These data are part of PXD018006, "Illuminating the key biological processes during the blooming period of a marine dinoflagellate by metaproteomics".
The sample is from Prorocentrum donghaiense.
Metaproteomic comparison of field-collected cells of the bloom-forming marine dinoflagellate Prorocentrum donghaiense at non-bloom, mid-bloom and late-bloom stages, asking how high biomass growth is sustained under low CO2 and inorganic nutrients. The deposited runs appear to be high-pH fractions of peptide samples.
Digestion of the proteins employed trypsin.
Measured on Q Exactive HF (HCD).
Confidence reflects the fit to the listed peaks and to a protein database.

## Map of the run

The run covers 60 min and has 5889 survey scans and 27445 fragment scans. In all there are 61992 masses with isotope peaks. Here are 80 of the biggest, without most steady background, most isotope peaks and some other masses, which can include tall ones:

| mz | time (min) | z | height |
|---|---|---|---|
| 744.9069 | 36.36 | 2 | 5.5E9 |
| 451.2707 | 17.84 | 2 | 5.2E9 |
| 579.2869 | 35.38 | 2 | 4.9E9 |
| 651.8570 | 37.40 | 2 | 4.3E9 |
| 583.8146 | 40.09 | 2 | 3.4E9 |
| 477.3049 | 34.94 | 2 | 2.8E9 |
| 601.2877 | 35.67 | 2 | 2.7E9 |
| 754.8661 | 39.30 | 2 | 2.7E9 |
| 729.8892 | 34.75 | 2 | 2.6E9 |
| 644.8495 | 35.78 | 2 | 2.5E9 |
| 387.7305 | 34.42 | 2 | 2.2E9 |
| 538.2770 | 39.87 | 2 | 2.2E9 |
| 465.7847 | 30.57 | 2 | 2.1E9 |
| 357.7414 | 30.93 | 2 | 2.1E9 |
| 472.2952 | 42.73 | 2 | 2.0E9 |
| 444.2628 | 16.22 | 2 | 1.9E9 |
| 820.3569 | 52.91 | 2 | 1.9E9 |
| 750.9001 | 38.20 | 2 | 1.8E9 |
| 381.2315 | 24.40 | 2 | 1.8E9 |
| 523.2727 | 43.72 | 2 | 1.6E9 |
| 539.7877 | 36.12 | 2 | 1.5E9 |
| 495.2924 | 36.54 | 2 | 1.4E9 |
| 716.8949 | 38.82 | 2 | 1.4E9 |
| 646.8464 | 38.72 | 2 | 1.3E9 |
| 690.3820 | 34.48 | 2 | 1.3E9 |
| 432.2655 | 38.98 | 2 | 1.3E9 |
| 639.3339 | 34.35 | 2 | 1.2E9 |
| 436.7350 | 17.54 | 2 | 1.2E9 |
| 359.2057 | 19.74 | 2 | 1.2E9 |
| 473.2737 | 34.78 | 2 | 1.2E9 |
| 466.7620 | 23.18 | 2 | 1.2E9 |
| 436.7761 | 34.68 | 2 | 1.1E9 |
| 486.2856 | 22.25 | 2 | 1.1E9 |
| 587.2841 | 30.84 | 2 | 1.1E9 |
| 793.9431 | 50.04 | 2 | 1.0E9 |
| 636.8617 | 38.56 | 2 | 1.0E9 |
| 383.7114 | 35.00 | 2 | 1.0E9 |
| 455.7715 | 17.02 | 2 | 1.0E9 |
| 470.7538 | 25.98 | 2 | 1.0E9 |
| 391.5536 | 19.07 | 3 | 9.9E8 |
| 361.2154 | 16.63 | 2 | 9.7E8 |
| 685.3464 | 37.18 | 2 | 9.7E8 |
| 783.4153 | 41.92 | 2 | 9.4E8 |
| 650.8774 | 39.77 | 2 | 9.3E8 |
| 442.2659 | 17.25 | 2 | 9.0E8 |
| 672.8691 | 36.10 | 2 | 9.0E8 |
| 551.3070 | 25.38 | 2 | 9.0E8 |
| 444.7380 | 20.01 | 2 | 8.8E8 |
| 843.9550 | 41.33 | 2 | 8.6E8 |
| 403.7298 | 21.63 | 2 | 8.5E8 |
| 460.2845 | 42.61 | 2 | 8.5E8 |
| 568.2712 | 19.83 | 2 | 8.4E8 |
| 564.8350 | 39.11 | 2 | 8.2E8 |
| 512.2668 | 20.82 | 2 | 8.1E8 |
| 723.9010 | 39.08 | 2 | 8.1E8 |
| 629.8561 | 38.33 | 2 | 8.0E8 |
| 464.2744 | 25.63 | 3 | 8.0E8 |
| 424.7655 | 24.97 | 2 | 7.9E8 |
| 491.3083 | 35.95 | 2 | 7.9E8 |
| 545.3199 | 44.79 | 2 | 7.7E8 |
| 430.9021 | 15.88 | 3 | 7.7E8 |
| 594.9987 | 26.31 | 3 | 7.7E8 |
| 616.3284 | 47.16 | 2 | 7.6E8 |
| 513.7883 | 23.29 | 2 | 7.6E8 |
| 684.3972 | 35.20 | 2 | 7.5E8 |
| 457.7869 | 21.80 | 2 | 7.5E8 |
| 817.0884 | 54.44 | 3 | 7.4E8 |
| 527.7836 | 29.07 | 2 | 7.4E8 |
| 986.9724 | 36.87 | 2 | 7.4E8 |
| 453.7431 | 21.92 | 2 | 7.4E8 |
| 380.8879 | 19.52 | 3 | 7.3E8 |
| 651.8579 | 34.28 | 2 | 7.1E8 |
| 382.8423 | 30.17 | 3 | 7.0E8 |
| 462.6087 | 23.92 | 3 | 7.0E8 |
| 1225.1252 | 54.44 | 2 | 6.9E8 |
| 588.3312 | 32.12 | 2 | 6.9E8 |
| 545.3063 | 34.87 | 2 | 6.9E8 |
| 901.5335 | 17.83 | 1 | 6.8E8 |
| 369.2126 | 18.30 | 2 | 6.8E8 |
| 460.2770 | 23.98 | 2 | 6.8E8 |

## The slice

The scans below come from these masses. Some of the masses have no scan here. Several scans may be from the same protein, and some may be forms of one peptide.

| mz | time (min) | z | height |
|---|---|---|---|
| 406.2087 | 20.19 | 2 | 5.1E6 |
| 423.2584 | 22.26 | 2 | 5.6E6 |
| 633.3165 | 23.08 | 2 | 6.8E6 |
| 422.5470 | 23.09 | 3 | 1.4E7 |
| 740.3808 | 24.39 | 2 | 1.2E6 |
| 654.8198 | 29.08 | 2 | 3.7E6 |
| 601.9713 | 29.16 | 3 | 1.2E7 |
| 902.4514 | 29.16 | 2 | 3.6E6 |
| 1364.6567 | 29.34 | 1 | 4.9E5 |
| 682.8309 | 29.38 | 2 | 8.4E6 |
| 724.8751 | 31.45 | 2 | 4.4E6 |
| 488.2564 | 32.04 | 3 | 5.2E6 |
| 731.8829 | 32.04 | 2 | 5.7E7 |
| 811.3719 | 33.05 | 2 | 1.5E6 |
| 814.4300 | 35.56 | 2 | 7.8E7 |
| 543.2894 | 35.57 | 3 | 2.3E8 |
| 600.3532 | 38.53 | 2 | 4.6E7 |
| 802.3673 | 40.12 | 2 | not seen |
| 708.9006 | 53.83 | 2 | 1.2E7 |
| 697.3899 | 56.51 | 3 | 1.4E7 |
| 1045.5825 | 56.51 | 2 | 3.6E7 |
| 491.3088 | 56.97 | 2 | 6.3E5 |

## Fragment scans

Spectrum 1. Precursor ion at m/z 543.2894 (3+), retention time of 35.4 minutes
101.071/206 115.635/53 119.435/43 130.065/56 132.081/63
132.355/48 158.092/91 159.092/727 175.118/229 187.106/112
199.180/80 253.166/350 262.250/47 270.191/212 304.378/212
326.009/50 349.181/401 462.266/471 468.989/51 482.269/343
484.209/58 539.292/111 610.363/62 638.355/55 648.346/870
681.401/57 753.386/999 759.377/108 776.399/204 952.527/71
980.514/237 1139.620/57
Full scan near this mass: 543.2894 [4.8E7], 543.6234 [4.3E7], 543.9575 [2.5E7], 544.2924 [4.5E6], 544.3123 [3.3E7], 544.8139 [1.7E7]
First choice: LRPN(deam)GVDVQWLSSR [near certain]
From: Ribosomal protein L10e/L16 domain-containing protein (PCOR1329_LOCUS29007, A0ABN9SF20, Prorocentrum cordatum)
Identified fragments:
Q immonium 101.071
y1-NH3 158.092
W immonium 159.092
y1 175.118
b2-NH3 253.166
b2 270.191
y3 349.181
y4 462.266
b4 482.269
b5 539.292
a6 610.363
b6 638.355
y5 648.346
b7 753.386
y6-NH3 759.377
y6 776.399
b9 980.514

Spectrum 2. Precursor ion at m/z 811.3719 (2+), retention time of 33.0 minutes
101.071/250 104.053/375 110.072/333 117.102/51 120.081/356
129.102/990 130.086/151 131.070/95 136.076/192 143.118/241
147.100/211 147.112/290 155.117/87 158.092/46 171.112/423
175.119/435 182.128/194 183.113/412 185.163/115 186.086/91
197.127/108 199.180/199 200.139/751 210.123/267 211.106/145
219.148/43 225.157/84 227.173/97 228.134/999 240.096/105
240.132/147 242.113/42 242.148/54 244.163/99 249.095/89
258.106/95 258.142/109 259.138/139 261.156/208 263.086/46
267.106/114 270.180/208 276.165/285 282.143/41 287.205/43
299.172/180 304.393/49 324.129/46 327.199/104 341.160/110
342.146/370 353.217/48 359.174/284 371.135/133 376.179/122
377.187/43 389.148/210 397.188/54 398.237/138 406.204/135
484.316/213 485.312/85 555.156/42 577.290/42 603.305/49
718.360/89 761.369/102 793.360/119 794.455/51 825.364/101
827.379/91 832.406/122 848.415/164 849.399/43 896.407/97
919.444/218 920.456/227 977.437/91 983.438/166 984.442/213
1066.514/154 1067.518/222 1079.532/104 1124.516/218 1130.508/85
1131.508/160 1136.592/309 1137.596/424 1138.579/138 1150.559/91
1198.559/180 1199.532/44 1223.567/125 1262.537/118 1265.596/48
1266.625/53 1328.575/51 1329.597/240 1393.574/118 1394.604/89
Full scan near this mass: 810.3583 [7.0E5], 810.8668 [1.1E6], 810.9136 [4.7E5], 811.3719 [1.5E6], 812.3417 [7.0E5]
First choice: QVMMFSATM(ox)TAETR at M+2 [near certain]
From: RNA helicase (PCOR1329_LOCUS81973, A0ABN9Y2S5, Prorocentrum cordatum)
Identified fragments:
a1 101.071
M immonium 104.053
F immonium 120.081
y1-NH3 158.092
y1 175.119
a2 200.139
b2-H2O 210.123
b2-NH3 211.106
b2 228.134
y2-NH3 259.138
y2 276.165
b3-H2O 341.160
b3-NH3 342.146
b3 359.174
y5 577.290
y7 825.364
y8-CH4SO 832.406
b8 896.407
y9-CH4SO 919.444
y9 983.438
y9 isotope 984.442
y10-CH4SO 1066.514
y10-CH4SO isotope 1067.518
y10 1130.508
y10 isotope 1131.508

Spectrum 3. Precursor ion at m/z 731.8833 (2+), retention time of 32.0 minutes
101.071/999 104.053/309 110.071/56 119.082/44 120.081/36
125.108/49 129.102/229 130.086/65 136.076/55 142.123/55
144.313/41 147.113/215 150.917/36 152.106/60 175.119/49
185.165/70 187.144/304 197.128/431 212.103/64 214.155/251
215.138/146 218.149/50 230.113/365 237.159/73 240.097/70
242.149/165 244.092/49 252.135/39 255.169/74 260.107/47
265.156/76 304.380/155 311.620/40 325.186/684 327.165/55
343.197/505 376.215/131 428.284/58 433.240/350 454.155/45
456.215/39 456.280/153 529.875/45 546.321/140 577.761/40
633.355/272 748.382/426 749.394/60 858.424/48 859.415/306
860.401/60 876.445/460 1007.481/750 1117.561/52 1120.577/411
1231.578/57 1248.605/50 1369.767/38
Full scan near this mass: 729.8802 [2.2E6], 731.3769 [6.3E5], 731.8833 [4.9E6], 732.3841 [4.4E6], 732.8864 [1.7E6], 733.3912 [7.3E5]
First choice: LTQLMQDSLGGTAK [near certain]
From: Kinesin-like protein (PCOR1329_LOCUS17850, A0ABN9R5T4, Prorocentrum cordatum)
Identified fragments:
Q immonium 101.071
M immonium 104.053
y1-H2O 129.102
y1-NH3 130.086
y1 147.113
a2 187.144
b2-H2O 197.128
int. TQ-H2O 212.103
int. QL-CO 214.155
b2 215.138
y2 218.149
int. TQ 230.113
int. QL 242.149
int. QD 244.092
int. MQ 260.107
b3-H2O 325.186
b3 343.197
y4 376.215
a4 428.284
y5 433.240
b4 456.280
y6 546.321
y7 633.355
y8 748.382
y9-H2O 858.424
y9-NH3 859.415
y9 876.445
y10 1007.481
y11 1120.577

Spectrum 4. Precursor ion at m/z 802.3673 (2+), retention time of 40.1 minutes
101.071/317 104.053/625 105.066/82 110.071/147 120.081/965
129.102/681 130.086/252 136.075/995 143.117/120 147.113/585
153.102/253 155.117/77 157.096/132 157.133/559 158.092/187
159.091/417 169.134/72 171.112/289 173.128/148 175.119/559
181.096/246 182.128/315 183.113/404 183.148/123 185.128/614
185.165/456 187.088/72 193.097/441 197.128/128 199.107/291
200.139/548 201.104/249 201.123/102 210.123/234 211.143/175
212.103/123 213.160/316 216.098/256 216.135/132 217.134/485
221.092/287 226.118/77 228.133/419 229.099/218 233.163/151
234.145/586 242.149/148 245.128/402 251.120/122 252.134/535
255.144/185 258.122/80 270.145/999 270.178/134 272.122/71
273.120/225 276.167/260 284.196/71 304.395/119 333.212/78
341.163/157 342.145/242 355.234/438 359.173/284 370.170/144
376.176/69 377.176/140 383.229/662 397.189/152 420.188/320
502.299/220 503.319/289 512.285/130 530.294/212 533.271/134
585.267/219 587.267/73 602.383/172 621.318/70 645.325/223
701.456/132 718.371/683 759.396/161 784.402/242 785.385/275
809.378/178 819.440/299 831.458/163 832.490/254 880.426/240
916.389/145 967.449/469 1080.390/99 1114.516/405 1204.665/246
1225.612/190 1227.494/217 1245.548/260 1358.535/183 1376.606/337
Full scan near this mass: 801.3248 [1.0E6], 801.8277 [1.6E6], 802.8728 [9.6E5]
First choice: QVMMFSATMTAETR [near certain]
From: RNA helicase (PCOR1329_LOCUS81973, A0ABN9Y2S5, Prorocentrum cordatum)
Identified fragments:
a1 101.071
M immonium 104.053
F immonium 120.081
y1-NH3 158.092
y1 175.119
a2 200.139
b2-H2O 210.123
b2 228.133
y2 276.167
b3-H2O 341.163
b3-NH3 342.145
b3 359.173
y7 809.378
y8 880.426
y9 967.449
y10 1114.516
y11 1245.548
y12 1376.606

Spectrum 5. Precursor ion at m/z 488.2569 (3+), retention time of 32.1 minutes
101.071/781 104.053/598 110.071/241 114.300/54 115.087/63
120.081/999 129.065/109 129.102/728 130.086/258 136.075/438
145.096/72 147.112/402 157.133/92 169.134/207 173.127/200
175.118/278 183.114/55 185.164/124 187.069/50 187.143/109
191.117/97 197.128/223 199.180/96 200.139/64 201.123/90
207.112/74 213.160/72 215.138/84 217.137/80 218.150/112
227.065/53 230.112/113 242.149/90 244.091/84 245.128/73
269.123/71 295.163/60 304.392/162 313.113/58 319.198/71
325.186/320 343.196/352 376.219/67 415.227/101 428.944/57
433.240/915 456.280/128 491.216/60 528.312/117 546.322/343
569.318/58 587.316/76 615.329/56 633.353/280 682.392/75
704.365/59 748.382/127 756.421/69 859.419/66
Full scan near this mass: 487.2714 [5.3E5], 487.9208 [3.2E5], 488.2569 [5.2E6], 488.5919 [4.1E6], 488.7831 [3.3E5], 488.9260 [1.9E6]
The same neutral mass as scan 3, at another charge and at about the same time. The peaks in common include scan 3's b4, y1, y2, y4, y5, y6, y7 and y8.
First choice: LTQLMQDSLGGTAK [near certain]
From: Kinesin-like protein (PCOR1329_LOCUS17850, A0ABN9R5T4, Prorocentrum cordatum)
Identified fragments:
Q immonium 101.071
M immonium 104.053
y1-H2O 129.102
y1-NH3 130.086
y1 147.112
a2 187.143
b2-H2O 197.128
y2-H2O 200.139
y2-NH3 201.123
b2 215.138
y2 218.150
int. TQ 230.112
int. QL 242.149
int. QD 244.091
y3 319.198
b3-H2O 325.186
b3 343.196
y4 376.219
y5-H2O 415.227
y5 433.240
b4 456.280
y6-H2O 528.312
y6 546.322
b5 587.316
y7 633.353
y8 748.382
y9-NH3 859.419

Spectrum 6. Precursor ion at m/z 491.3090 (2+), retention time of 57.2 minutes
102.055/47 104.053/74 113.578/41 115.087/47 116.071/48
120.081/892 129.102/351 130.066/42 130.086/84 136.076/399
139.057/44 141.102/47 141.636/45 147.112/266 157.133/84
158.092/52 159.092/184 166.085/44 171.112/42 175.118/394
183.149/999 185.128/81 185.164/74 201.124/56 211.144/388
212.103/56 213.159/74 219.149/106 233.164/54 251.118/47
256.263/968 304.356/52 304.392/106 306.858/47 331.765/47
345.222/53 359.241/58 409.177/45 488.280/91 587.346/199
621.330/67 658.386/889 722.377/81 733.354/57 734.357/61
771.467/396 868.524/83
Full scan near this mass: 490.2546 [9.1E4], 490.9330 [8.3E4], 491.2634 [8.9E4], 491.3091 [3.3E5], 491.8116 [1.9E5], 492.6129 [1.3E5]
First choice: LPIAVEALR [near certain]
From: Ribosomal protein L10e/L16 domain-containing protein (PCOR1329_LOCUS29007, A0ABN9SF20, Prorocentrum cordatum)
Identified fragments:
E immonium 102.055
int. IA-CO 157.133
y1-NH3 158.092
int. AV 171.112
y1 175.118
a2 183.149
int. IA 185.128
b2 211.144
y3 359.241
y4 488.280
y5 587.346
y6 658.386
y7 771.467
y8 868.524

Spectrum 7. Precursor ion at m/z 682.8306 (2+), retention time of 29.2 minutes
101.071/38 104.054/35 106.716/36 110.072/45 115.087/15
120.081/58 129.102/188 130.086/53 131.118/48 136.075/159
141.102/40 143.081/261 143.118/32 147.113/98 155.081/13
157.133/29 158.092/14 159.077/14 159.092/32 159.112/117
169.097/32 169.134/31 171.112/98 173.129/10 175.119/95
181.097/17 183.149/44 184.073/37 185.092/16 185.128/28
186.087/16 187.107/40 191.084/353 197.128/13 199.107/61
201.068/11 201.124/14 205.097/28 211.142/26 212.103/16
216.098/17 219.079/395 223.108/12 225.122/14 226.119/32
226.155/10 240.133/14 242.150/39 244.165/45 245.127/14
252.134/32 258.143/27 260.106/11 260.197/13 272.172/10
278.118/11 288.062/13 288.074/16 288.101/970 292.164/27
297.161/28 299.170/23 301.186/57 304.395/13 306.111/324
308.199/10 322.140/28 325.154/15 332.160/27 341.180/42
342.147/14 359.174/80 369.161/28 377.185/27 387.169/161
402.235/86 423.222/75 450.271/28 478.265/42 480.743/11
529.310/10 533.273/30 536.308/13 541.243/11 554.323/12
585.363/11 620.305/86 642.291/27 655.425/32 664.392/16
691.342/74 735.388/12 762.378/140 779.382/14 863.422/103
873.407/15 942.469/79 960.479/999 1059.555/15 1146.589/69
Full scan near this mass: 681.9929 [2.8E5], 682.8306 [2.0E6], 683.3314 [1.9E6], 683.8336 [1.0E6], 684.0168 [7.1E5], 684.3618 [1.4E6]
First choice: SMSVPTAASMTGPK [near certain]
From: Poly [ADP-ribose] polymerase (PCOR1329_LOCUS13593, A0ABN9QNU3, Prorocentrum cordatum)
Identified fragments:
M immonium 104.054
int. AA-CO 115.087
y1-H2O 129.102
y1-NH3 130.086
int. AA 143.081
y1 147.113
int. GP 155.081
int. AS 159.077
int. SV-CO 159.112
int. SV-H2O 169.097
int. VP-CO 169.134
int. PT-CO 171.112
int. PT-H2O 181.097
int. SV 187.107
a2 191.084
int. VP 197.128
int. PT 199.107
b2-H2O 201.068
b2 219.079
y2-H2O 226.155
y2 244.165
a3 278.118
b3-H2O 288.101
y3 301.186
b3 306.111
int. PTAA 341.180
b4-H2O 387.169
y4 402.235
y10++ 480.743
y5 533.273
y6 620.305
y7 691.342
y8 762.378
y9 863.422
y10-H2O 942.469
y10 960.479
y11 1059.555
y12 1146.589

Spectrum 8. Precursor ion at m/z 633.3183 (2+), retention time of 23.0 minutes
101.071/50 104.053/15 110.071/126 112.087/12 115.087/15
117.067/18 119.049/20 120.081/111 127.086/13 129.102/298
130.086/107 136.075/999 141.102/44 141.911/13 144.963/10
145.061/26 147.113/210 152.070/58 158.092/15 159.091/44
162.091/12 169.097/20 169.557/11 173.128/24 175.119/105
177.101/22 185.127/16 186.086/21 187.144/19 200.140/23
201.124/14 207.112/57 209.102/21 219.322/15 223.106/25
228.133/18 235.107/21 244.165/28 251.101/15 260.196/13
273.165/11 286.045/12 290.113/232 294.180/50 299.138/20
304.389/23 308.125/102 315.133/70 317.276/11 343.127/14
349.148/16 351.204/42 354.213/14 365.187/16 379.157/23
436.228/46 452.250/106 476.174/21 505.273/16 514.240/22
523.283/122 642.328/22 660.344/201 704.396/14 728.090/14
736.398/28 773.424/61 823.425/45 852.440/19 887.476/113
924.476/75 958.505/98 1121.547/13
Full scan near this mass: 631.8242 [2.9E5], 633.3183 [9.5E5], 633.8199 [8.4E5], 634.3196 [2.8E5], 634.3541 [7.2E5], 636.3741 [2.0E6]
First choice: GSYANIHATGFK [near certain]
From: RNA helicase (PCOR1329_LOCUS81973, A0ABN9Y2S5, Prorocentrum cordatum)
Identified fragments:
H immonium 110.071
a2 117.067
F immonium 120.081
y1-H2O 129.102
y1-NH3 130.086
Y immonium 136.075
b2 145.061
y1 147.113
int. AN-CO 158.092
int. AN 186.086
int. NI-CO 200.140
int. YA-CO 207.112
int. HA 209.102
int. SY-CO 223.106
int. NI 228.133
int. YA 235.107
int. SY 251.101
b3-H2O 290.113
y2 294.180
b3 308.125
int. YAN 349.148
y3 351.204
b4 379.157
int. ANIH 436.228
y4 452.250
b5-NH3 476.174
y5-H2O 505.273
y5 523.283
y6-H2O 642.328
y6 660.344
y7 773.424
y8 887.476
y9 958.505

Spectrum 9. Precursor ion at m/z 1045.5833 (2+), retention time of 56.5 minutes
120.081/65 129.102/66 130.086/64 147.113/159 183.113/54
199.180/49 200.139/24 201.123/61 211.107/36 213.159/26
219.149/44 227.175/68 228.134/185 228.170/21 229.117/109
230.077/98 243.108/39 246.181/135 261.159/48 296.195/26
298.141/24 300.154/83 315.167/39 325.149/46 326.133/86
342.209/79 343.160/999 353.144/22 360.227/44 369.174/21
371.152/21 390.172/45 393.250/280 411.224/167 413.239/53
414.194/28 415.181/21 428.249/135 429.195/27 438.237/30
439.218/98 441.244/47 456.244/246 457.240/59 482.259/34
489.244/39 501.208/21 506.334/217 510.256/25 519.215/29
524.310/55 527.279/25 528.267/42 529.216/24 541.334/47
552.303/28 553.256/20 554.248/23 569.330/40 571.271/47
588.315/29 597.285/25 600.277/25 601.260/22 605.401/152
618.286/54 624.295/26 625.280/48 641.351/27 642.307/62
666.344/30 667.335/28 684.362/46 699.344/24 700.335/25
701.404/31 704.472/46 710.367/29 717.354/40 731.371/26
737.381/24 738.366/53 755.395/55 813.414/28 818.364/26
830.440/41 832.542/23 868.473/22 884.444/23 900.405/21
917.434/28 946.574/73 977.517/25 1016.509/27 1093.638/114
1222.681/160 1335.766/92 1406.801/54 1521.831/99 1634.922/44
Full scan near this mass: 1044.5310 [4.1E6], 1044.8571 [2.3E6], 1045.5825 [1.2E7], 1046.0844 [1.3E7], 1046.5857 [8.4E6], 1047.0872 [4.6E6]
First choice: LNDLLDALEFNQVVIFVK [near certain]
From: RNA helicase (PCOR1329_LOCUS81973, A0ABN9Y2S5, Prorocentrum cordatum)
Identified fragments:
F immonium 120.081
y1-H2O 129.102
y1-NH3 130.086
y1 147.113
int. LL-CO 199.180
a2 200.139
int. DL-CO 201.123
b2-NH3 211.107
int. VI 213.159
int. LL 227.175
b2 228.134
y2-H2O 228.170
int. DL 229.117
int. ND 230.077
int. NQ 243.108
y2 246.181
int. IF 261.159
int. LDA 300.154
a3 315.167
b3-H2O 325.149
b3-NH3 326.133
b3 343.160
int. VIF 360.227
y3 393.250
int. LLDA 413.239
a4 428.249
int. DALE 429.195
b4-H2O 438.237
b4-NH3 439.218
int. NQVV 441.244
b4 456.244
int. FNQV 489.244
y4 506.334
a5 541.334
b5-NH3 552.303
b5 569.330
y5 605.401
b6-H2O 666.344
b6-NH3 667.335
b6 684.362
y6 704.472
b7-H2O 737.381
b7-NH3 738.366
b7 755.395
b8 868.473
y8 946.574
y9 1093.638
y10 1222.681
y11 1335.766
y12 1406.801
y13 1521.831
y14 1634.922

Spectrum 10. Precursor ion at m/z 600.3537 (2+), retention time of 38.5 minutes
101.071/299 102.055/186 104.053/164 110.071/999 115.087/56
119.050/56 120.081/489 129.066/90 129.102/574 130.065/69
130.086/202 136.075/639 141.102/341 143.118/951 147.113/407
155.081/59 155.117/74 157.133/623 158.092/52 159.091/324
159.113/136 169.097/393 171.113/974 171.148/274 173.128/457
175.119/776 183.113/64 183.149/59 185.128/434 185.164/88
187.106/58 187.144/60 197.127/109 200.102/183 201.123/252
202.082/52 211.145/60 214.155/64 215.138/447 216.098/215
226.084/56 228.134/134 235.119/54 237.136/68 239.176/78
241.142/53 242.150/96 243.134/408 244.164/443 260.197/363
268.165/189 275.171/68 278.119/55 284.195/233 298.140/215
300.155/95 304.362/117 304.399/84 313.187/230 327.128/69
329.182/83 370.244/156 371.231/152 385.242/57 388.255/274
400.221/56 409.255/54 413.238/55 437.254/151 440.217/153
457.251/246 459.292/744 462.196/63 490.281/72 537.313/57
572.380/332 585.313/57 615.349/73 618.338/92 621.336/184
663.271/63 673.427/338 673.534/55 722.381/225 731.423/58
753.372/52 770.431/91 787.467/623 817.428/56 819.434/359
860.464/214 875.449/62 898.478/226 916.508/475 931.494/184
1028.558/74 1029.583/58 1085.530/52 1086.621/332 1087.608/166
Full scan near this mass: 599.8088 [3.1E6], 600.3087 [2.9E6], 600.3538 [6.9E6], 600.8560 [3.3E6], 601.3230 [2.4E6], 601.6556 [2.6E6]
First choice: LGLENTIAQLK [near certain]
From: Uncharacterized protein (PCOR1329_LOCUS68470, A0ABN9WLF2, Prorocentrum cordatum)
Identified fragments:
Q immonium 101.071
E immonium 102.055
y1-H2O 129.102
y1-NH3 130.086
a2 143.118
y1 147.113
b2 171.113
y2 260.197
b3 284.195
int. GLE 300.155
int. IAQ 313.187
int. NTI 329.182
y3-H2O 370.244
y3-NH3 371.231
a4 385.242
y3 388.255
int. NTIA 400.221
b4 413.238
y4 459.292
y5 572.380
y6 673.427
y7-NH3 770.431
y7 787.467
y8 916.508
y9 1029.583
y10 1086.621

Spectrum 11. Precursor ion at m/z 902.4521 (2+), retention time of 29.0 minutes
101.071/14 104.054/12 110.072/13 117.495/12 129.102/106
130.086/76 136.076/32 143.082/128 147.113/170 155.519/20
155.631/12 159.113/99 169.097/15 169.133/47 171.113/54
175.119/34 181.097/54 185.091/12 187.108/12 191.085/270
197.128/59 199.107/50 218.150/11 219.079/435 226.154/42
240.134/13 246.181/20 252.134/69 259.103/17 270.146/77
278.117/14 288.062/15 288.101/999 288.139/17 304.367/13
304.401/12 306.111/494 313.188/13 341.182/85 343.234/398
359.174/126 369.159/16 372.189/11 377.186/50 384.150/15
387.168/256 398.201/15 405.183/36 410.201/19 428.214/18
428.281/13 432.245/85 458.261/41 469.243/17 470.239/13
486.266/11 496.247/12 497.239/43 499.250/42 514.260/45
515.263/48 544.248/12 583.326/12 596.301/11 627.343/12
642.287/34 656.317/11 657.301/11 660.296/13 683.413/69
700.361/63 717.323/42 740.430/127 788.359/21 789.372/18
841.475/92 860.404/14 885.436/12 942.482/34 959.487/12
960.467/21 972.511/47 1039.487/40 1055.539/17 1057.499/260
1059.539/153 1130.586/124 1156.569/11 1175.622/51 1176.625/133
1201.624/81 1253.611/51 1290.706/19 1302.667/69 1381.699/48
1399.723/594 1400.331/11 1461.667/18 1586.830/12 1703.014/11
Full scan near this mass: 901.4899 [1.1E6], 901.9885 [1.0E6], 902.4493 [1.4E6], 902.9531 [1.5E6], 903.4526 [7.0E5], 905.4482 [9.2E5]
Compared with scan 7, the neutral mass is about 439.24 Da heavier. Shared peaks include that scan's b2, b3 and y1. Moved by the same mass: that scan's y2 to 683.413 (y6 here), y3 to 740.430 (y7 here), y4 to 841.475 (y8 here), y5 to 972.511 (y9 here), y6 to 1059.539 (y10 here).
First choice: SMSVPTAASMTGPKDPVK [near certain]
From: Poly [ADP-ribose] polymerase (PCOR1329_LOCUS13593, A0ABN9QNU3, Prorocentrum cordatum)
Identified fragments:
M immonium 104.054
y1-H2O 129.102
y1-NH3 130.086
int. AA 143.082
y1 147.113
int. SV-CO 159.113
int. SV-H2O 169.097
int. VP-CO 169.133
int. PT-CO 171.113
int. PT-H2O 181.097
int. SV 187.108
a2 191.085
int. VP 197.128
int. PT 199.107
b2 219.079
int. PK 226.154
y2 246.181
int. PTA-H2O 252.134
int. PTA 270.146
a3 278.117
b3-H2O 288.101
b3 306.111
int. PKD 341.182
y3 343.234
a4 377.186
b4-H2O 387.168
int. GPKD 398.201
b4 405.183
int. PTAAS 428.214
y4 458.261
y6 683.413
y14++ 700.361
y7 740.430
y8 841.475
y9 972.511
y10 1059.539
y11 1130.586
y12 1201.624
y13 1302.667
y14-H2O 1381.699
y14 1399.723
b15 1461.667

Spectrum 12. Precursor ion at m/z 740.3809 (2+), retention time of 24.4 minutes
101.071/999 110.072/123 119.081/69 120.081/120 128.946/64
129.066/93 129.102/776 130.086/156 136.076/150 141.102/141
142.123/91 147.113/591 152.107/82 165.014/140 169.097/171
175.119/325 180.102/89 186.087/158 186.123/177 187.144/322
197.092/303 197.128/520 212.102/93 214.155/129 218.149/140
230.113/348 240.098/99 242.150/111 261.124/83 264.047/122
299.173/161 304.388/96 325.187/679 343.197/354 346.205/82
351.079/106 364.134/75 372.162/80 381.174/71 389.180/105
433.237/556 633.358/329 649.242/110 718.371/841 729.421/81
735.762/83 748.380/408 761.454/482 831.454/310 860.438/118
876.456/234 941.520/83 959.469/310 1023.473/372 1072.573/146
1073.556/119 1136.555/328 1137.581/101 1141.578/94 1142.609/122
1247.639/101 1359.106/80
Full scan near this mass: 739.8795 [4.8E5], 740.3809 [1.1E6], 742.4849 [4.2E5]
First choice: LTQLM(ox)QDSLGGTAK at M+1 [near certain]
From: Kinesin-like protein (PCOR1329_LOCUS17850, A0ABN9R5T4, Prorocentrum cordatum)
Identified fragments:
Q immonium 101.071
y1-H2O 129.102
y1-NH3 130.086
y1 147.113
a2 187.144
b2-H2O 197.128
int. GTA-H2O 212.102
y2 218.149
int. GTA 230.113
b3-H2O 325.187
b3 343.197
y5 433.237
y7 633.358
y8 748.380
y10 1023.473
y11 1136.555

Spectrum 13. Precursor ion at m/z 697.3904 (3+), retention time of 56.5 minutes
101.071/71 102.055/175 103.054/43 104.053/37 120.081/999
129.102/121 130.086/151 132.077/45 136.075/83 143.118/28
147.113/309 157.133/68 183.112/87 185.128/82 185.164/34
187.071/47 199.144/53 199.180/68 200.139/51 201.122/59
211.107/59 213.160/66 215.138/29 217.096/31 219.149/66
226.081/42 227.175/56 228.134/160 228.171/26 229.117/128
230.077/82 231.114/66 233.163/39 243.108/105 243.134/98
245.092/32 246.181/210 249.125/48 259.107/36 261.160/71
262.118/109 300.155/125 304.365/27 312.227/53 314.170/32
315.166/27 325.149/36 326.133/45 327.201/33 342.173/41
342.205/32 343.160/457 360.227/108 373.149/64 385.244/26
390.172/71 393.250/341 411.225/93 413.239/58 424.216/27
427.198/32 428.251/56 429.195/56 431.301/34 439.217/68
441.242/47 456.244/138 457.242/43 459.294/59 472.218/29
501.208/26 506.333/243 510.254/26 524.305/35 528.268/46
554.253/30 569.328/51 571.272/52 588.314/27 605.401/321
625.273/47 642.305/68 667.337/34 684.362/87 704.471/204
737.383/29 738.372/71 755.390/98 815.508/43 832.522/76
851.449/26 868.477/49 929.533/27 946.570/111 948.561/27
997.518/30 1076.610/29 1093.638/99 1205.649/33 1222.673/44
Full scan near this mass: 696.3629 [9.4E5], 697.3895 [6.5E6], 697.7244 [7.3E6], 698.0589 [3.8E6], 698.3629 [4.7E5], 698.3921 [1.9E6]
The same neutral mass as scan 9, in a different charge state and at about the same time. Shared peaks include that scan's y2, y3, y4, y5, y6, y8, y9 and y10.
First choice: LNDLLDALEFNQVVIFVK [near certain]
From: RNA helicase (PCOR1329_LOCUS81973, A0ABN9Y2S5, Prorocentrum cordatum)
Identified fragments:
Q immonium 101.071
E immonium 102.055
F immonium 120.081
y1-H2O 129.102
y1-NH3 130.086
y1 147.113
int. AL-CO 157.133
int. AL 185.128
int. VI-CO 185.164
int. DA 187.071
int. VV 199.144
int. LL-CO 199.180
a2 200.139
int. DL-CO 201.122
b2-NH3 211.107
int. VI 213.160
int. LE-CO 215.138
int. LL 227.175
b2 228.134
y2-H2O 228.171
int. DL 229.117
int. ND 230.077
int. IF-CO 233.163
int. NQ 243.108
int. LE 243.134
y2 246.181
int. IF 261.160
int. FN 262.118
int. LDA 300.155
int. VVI 312.227
int. ALE 314.170
a3 315.166
b3-H2O 325.149
b3-NH3 326.133
int. QVV 327.201
b3 343.160
int. VIF 360.227
y3 393.250
int. LLDA 413.239
a4 428.251
int. DALE 429.195
b4-NH3 439.217
int. NQVV 441.242
b4 456.244
int. VVIF 459.294
y4 506.333
b5 569.328
y5 605.401
b6 684.362
y6 704.471
b7-H2O 737.383
b7-NH3 738.372
b7 755.390
y7-NH3 815.508
y7 832.522
b8-NH3 851.449
b8 868.477
y8 946.570
b9 997.518
y9-NH3 1076.610
y9 1093.638
y10-NH3 1205.649
y10 1222.673

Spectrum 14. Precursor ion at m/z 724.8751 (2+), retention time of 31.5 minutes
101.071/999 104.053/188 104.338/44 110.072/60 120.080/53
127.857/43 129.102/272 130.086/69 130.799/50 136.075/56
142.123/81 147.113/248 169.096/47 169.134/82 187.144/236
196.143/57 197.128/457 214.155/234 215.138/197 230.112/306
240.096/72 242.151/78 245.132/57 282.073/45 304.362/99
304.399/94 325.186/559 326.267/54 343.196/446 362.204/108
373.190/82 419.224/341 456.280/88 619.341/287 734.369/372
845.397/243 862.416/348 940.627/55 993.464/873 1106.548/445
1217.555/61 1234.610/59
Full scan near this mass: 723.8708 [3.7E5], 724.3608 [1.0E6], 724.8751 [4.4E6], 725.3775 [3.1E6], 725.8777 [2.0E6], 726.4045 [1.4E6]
First choice: LTQLMQDSLGGSAK [near certain]
From: a variant or close relative of Kinesin-like protein (PCOR1329_LOCUS17850, A0ABN9R5T4, Prorocentrum cordatum)
Identified fragments:
Q immonium 101.071
M immonium 104.053
y1-H2O 129.102
y1-NH3 130.086
y1 147.113
a2 187.144
b2-H2O 197.128
int. QL-CO 214.155
b2 215.138
int. TQ 230.112
int. QL 242.151
int. LM 245.132
b3-H2O 325.186
b3 343.196
y4 362.204
int. QLM 373.190
y5 419.224
b4 456.280
y7 619.341
y8 734.369
y9-NH3 845.397
y9 862.416
y10 993.464
y11 1106.548
y12 1234.610

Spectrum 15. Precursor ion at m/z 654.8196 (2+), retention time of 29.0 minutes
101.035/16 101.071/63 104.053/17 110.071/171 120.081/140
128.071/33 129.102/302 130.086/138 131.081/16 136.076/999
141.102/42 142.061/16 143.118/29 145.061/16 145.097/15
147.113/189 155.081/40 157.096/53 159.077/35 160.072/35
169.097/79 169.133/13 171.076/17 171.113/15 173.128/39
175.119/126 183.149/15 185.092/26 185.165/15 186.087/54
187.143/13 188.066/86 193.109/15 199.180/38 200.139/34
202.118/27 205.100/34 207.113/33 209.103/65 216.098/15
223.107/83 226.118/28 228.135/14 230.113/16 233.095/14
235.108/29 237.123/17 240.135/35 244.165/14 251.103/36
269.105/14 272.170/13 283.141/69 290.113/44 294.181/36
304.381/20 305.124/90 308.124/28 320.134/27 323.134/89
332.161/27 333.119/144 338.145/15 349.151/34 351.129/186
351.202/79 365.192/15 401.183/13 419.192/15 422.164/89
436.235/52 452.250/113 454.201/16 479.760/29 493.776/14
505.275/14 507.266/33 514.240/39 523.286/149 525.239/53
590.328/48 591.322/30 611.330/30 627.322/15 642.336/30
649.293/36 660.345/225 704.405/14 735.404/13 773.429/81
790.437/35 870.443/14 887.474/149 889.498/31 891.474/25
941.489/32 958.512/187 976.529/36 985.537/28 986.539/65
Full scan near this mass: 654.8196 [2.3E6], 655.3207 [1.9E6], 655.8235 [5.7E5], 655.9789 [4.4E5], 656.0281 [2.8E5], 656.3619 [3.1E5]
Against scan 8, this peptide measures about 43.00 Da heavier. The peaks in common include that scan's y2, y3, y4, y5, y6, y7, y8 and y9. Moved by the same mass: scan 8's b2 to 188.066, b3 to 351.129, b4 to 422.164.
First choice: (carb)-GSYANIHATGFK [very likely]
From: RNA helicase (PCOR1329_LOCUS81973, A0ABN9Y2S5, Prorocentrum cordatum)
Identified fragments:
b1 101.035
H immonium 110.071
F immonium 120.081
y1-H2O 129.102
y1-NH3 130.086
int. TG-CO 131.081
Y immonium 136.076
y1 147.113
int. TG 159.077
a2 160.072
int. AN 186.087
b2 188.066
int. NI-CO 200.139
int. YA-CO 207.113
int. HA 209.103
int. SY-CO 223.107
int. NI 228.135
int. ATG 230.113
int. YA 235.108
int. SY 251.103
y2 294.181
a3 323.134
b3-H2O 333.119
int. YAN 349.151
b3 351.129
y3 351.202
int. NIH 365.192
b4 422.164
y4 452.250
y9++ 479.760
y5-H2O 505.275
y5 523.286
y6-H2O 642.336
b6 649.293
y6 660.345
y7 773.429
y8-NH3 870.443
y8 887.474
y9-NH3 941.489
y9 958.512

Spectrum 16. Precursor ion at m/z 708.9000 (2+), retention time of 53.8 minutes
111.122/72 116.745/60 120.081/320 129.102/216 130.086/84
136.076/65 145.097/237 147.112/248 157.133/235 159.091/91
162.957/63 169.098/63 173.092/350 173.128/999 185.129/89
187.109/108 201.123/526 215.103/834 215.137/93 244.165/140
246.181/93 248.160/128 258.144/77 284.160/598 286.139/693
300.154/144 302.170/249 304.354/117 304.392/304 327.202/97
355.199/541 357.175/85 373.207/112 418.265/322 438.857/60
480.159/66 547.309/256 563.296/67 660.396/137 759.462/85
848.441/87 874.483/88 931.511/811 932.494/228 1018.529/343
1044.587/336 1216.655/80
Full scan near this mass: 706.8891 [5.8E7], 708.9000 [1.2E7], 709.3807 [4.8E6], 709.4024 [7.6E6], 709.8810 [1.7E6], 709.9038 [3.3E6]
First choice: SLTALGDVIEGLTK [toss-up]; alternatively SLTALGDVIEGITK [toss-up]
These differ only by I and L, which have the same mass.
From: Kinesin-like protein (PCOR1329_LOCUS17850, A0ABN9R5T4, Prorocentrum cordatum)
Identified fragments, assuming the first:
y1-H2O 129.102
y1-NH3 130.086
int. TA-CO 145.097
y1 147.112
int. AL-CO 157.133
int. TA 173.092
a2 173.128
int. AL 185.129
int. DV-CO 187.109
b2 201.123
int. DV 215.103
int. LT 215.137
y2 248.160
b3-H2O 284.160
int. LGD 286.139
int. IEG 300.154
b3 302.170
b4-H2O 355.199
int. ALGD 357.175
b4 373.207
y4 418.265
y5 547.309
y6 660.396
y7 759.462
y8 874.483
y9 931.511
y10 1044.587
y12 1216.655

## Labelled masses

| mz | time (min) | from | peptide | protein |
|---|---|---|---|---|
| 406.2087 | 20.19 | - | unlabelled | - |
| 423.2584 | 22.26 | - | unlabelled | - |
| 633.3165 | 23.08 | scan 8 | GSYANIHATGFK | RNA helicase (A0ABN9Y2S5) |
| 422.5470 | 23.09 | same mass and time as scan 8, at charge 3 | GSYANIHATGFK | RNA helicase (A0ABN9Y2S5) |
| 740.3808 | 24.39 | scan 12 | LTQLM(ox)QDSLGGTAK at M+1 | Kinesin-like protein (A0ABN9R5T4) |
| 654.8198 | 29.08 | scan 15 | (carb)-GSYANIHATGFK | RNA helicase (A0ABN9Y2S5) |
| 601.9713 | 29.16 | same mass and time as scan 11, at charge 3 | SMSVPTAASMTGPKDPVK | Poly [ADP-ribose] polymerase (A0ABN9QNU3) |
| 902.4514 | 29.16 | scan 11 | SMSVPTAASMTGPKDPVK | Poly [ADP-ribose] polymerase (A0ABN9QNU3) |
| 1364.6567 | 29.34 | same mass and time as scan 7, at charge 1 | SMSVPTAASMTGPK | Poly [ADP-ribose] polymerase (A0ABN9QNU3) |
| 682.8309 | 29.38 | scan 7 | SMSVPTAASMTGPK | Poly [ADP-ribose] polymerase (A0ABN9QNU3) |
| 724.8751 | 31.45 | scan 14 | LTQLMQDSLGGSAK | a variant or close relative of Kinesin-like protein (A0ABN9R5T4) |
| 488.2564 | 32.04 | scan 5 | LTQLMQDSLGGTAK | Kinesin-like protein (A0ABN9R5T4) |
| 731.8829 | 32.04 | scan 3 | LTQLMQDSLGGTAK | Kinesin-like protein (A0ABN9R5T4) |
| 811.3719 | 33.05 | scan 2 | QVMMFSATM(ox)TAETR at M+2 | RNA helicase (A0ABN9Y2S5) |
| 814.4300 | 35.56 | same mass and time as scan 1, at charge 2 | LRPN(deam)GVDVQWLSSR | Ribosomal protein L10e/L16 domain-containing protein (A0ABN9SF20) |
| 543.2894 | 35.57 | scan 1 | LRPN(deam)GVDVQWLSSR | Ribosomal protein L10e/L16 domain-containing protein (A0ABN9SF20) |
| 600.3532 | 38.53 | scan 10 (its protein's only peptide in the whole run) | LGLENTIAQLK | Uncharacterized protein (A0ABN9WLF2) (rests on one peptide) |
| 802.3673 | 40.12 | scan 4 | QVMMFSATMTAETR | RNA helicase (A0ABN9Y2S5) |
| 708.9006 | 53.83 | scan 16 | SLTALGDVIEGLTK (I or L uncertain) | Kinesin-like protein (A0ABN9R5T4) |
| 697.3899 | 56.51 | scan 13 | LNDLLDALEFNQVVIFVK | RNA helicase (A0ABN9Y2S5) |
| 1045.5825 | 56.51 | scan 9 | LNDLLDALEFNQVVIFVK | RNA helicase (A0ABN9Y2S5) |
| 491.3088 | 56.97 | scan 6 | LPIAVEALR | Ribosomal protein L10e/L16 domain-containing protein (A0ABN9SF20) |

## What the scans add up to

- Scans 1 and 6: 2 peptides of Ribosomal protein L10e/L16 domain-containing protein (PCOR1329_LOCUS29007, A0ABN9SF20, Prorocentrum cordatum). These scans cover residues 185-193 and 230-243 of its 253 residues.
- Scans 2, 4, 8, 9, 13 and 15: 3 peptides of RNA helicase (PCOR1329_LOCUS81973, A0ABN9Y2S5, Prorocentrum cordatum). These scans cover residues 30-41, 216-229 and 271-288 of its 419 residues.
- Scans 3, 5, 12, 14 and 16: 3 peptides of Kinesin-like protein (PCOR1329_LOCUS17850, A0ABN9R5T4, Prorocentrum cordatum) or of its close relatives.
- Scans 7 and 11: 2 peptides of Poly [ADP-ribose] polymerase (PCOR1329_LOCUS13593, A0ABN9QNU3, Prorocentrum cordatum). These scans cover residues 627-644 of its 656 residues.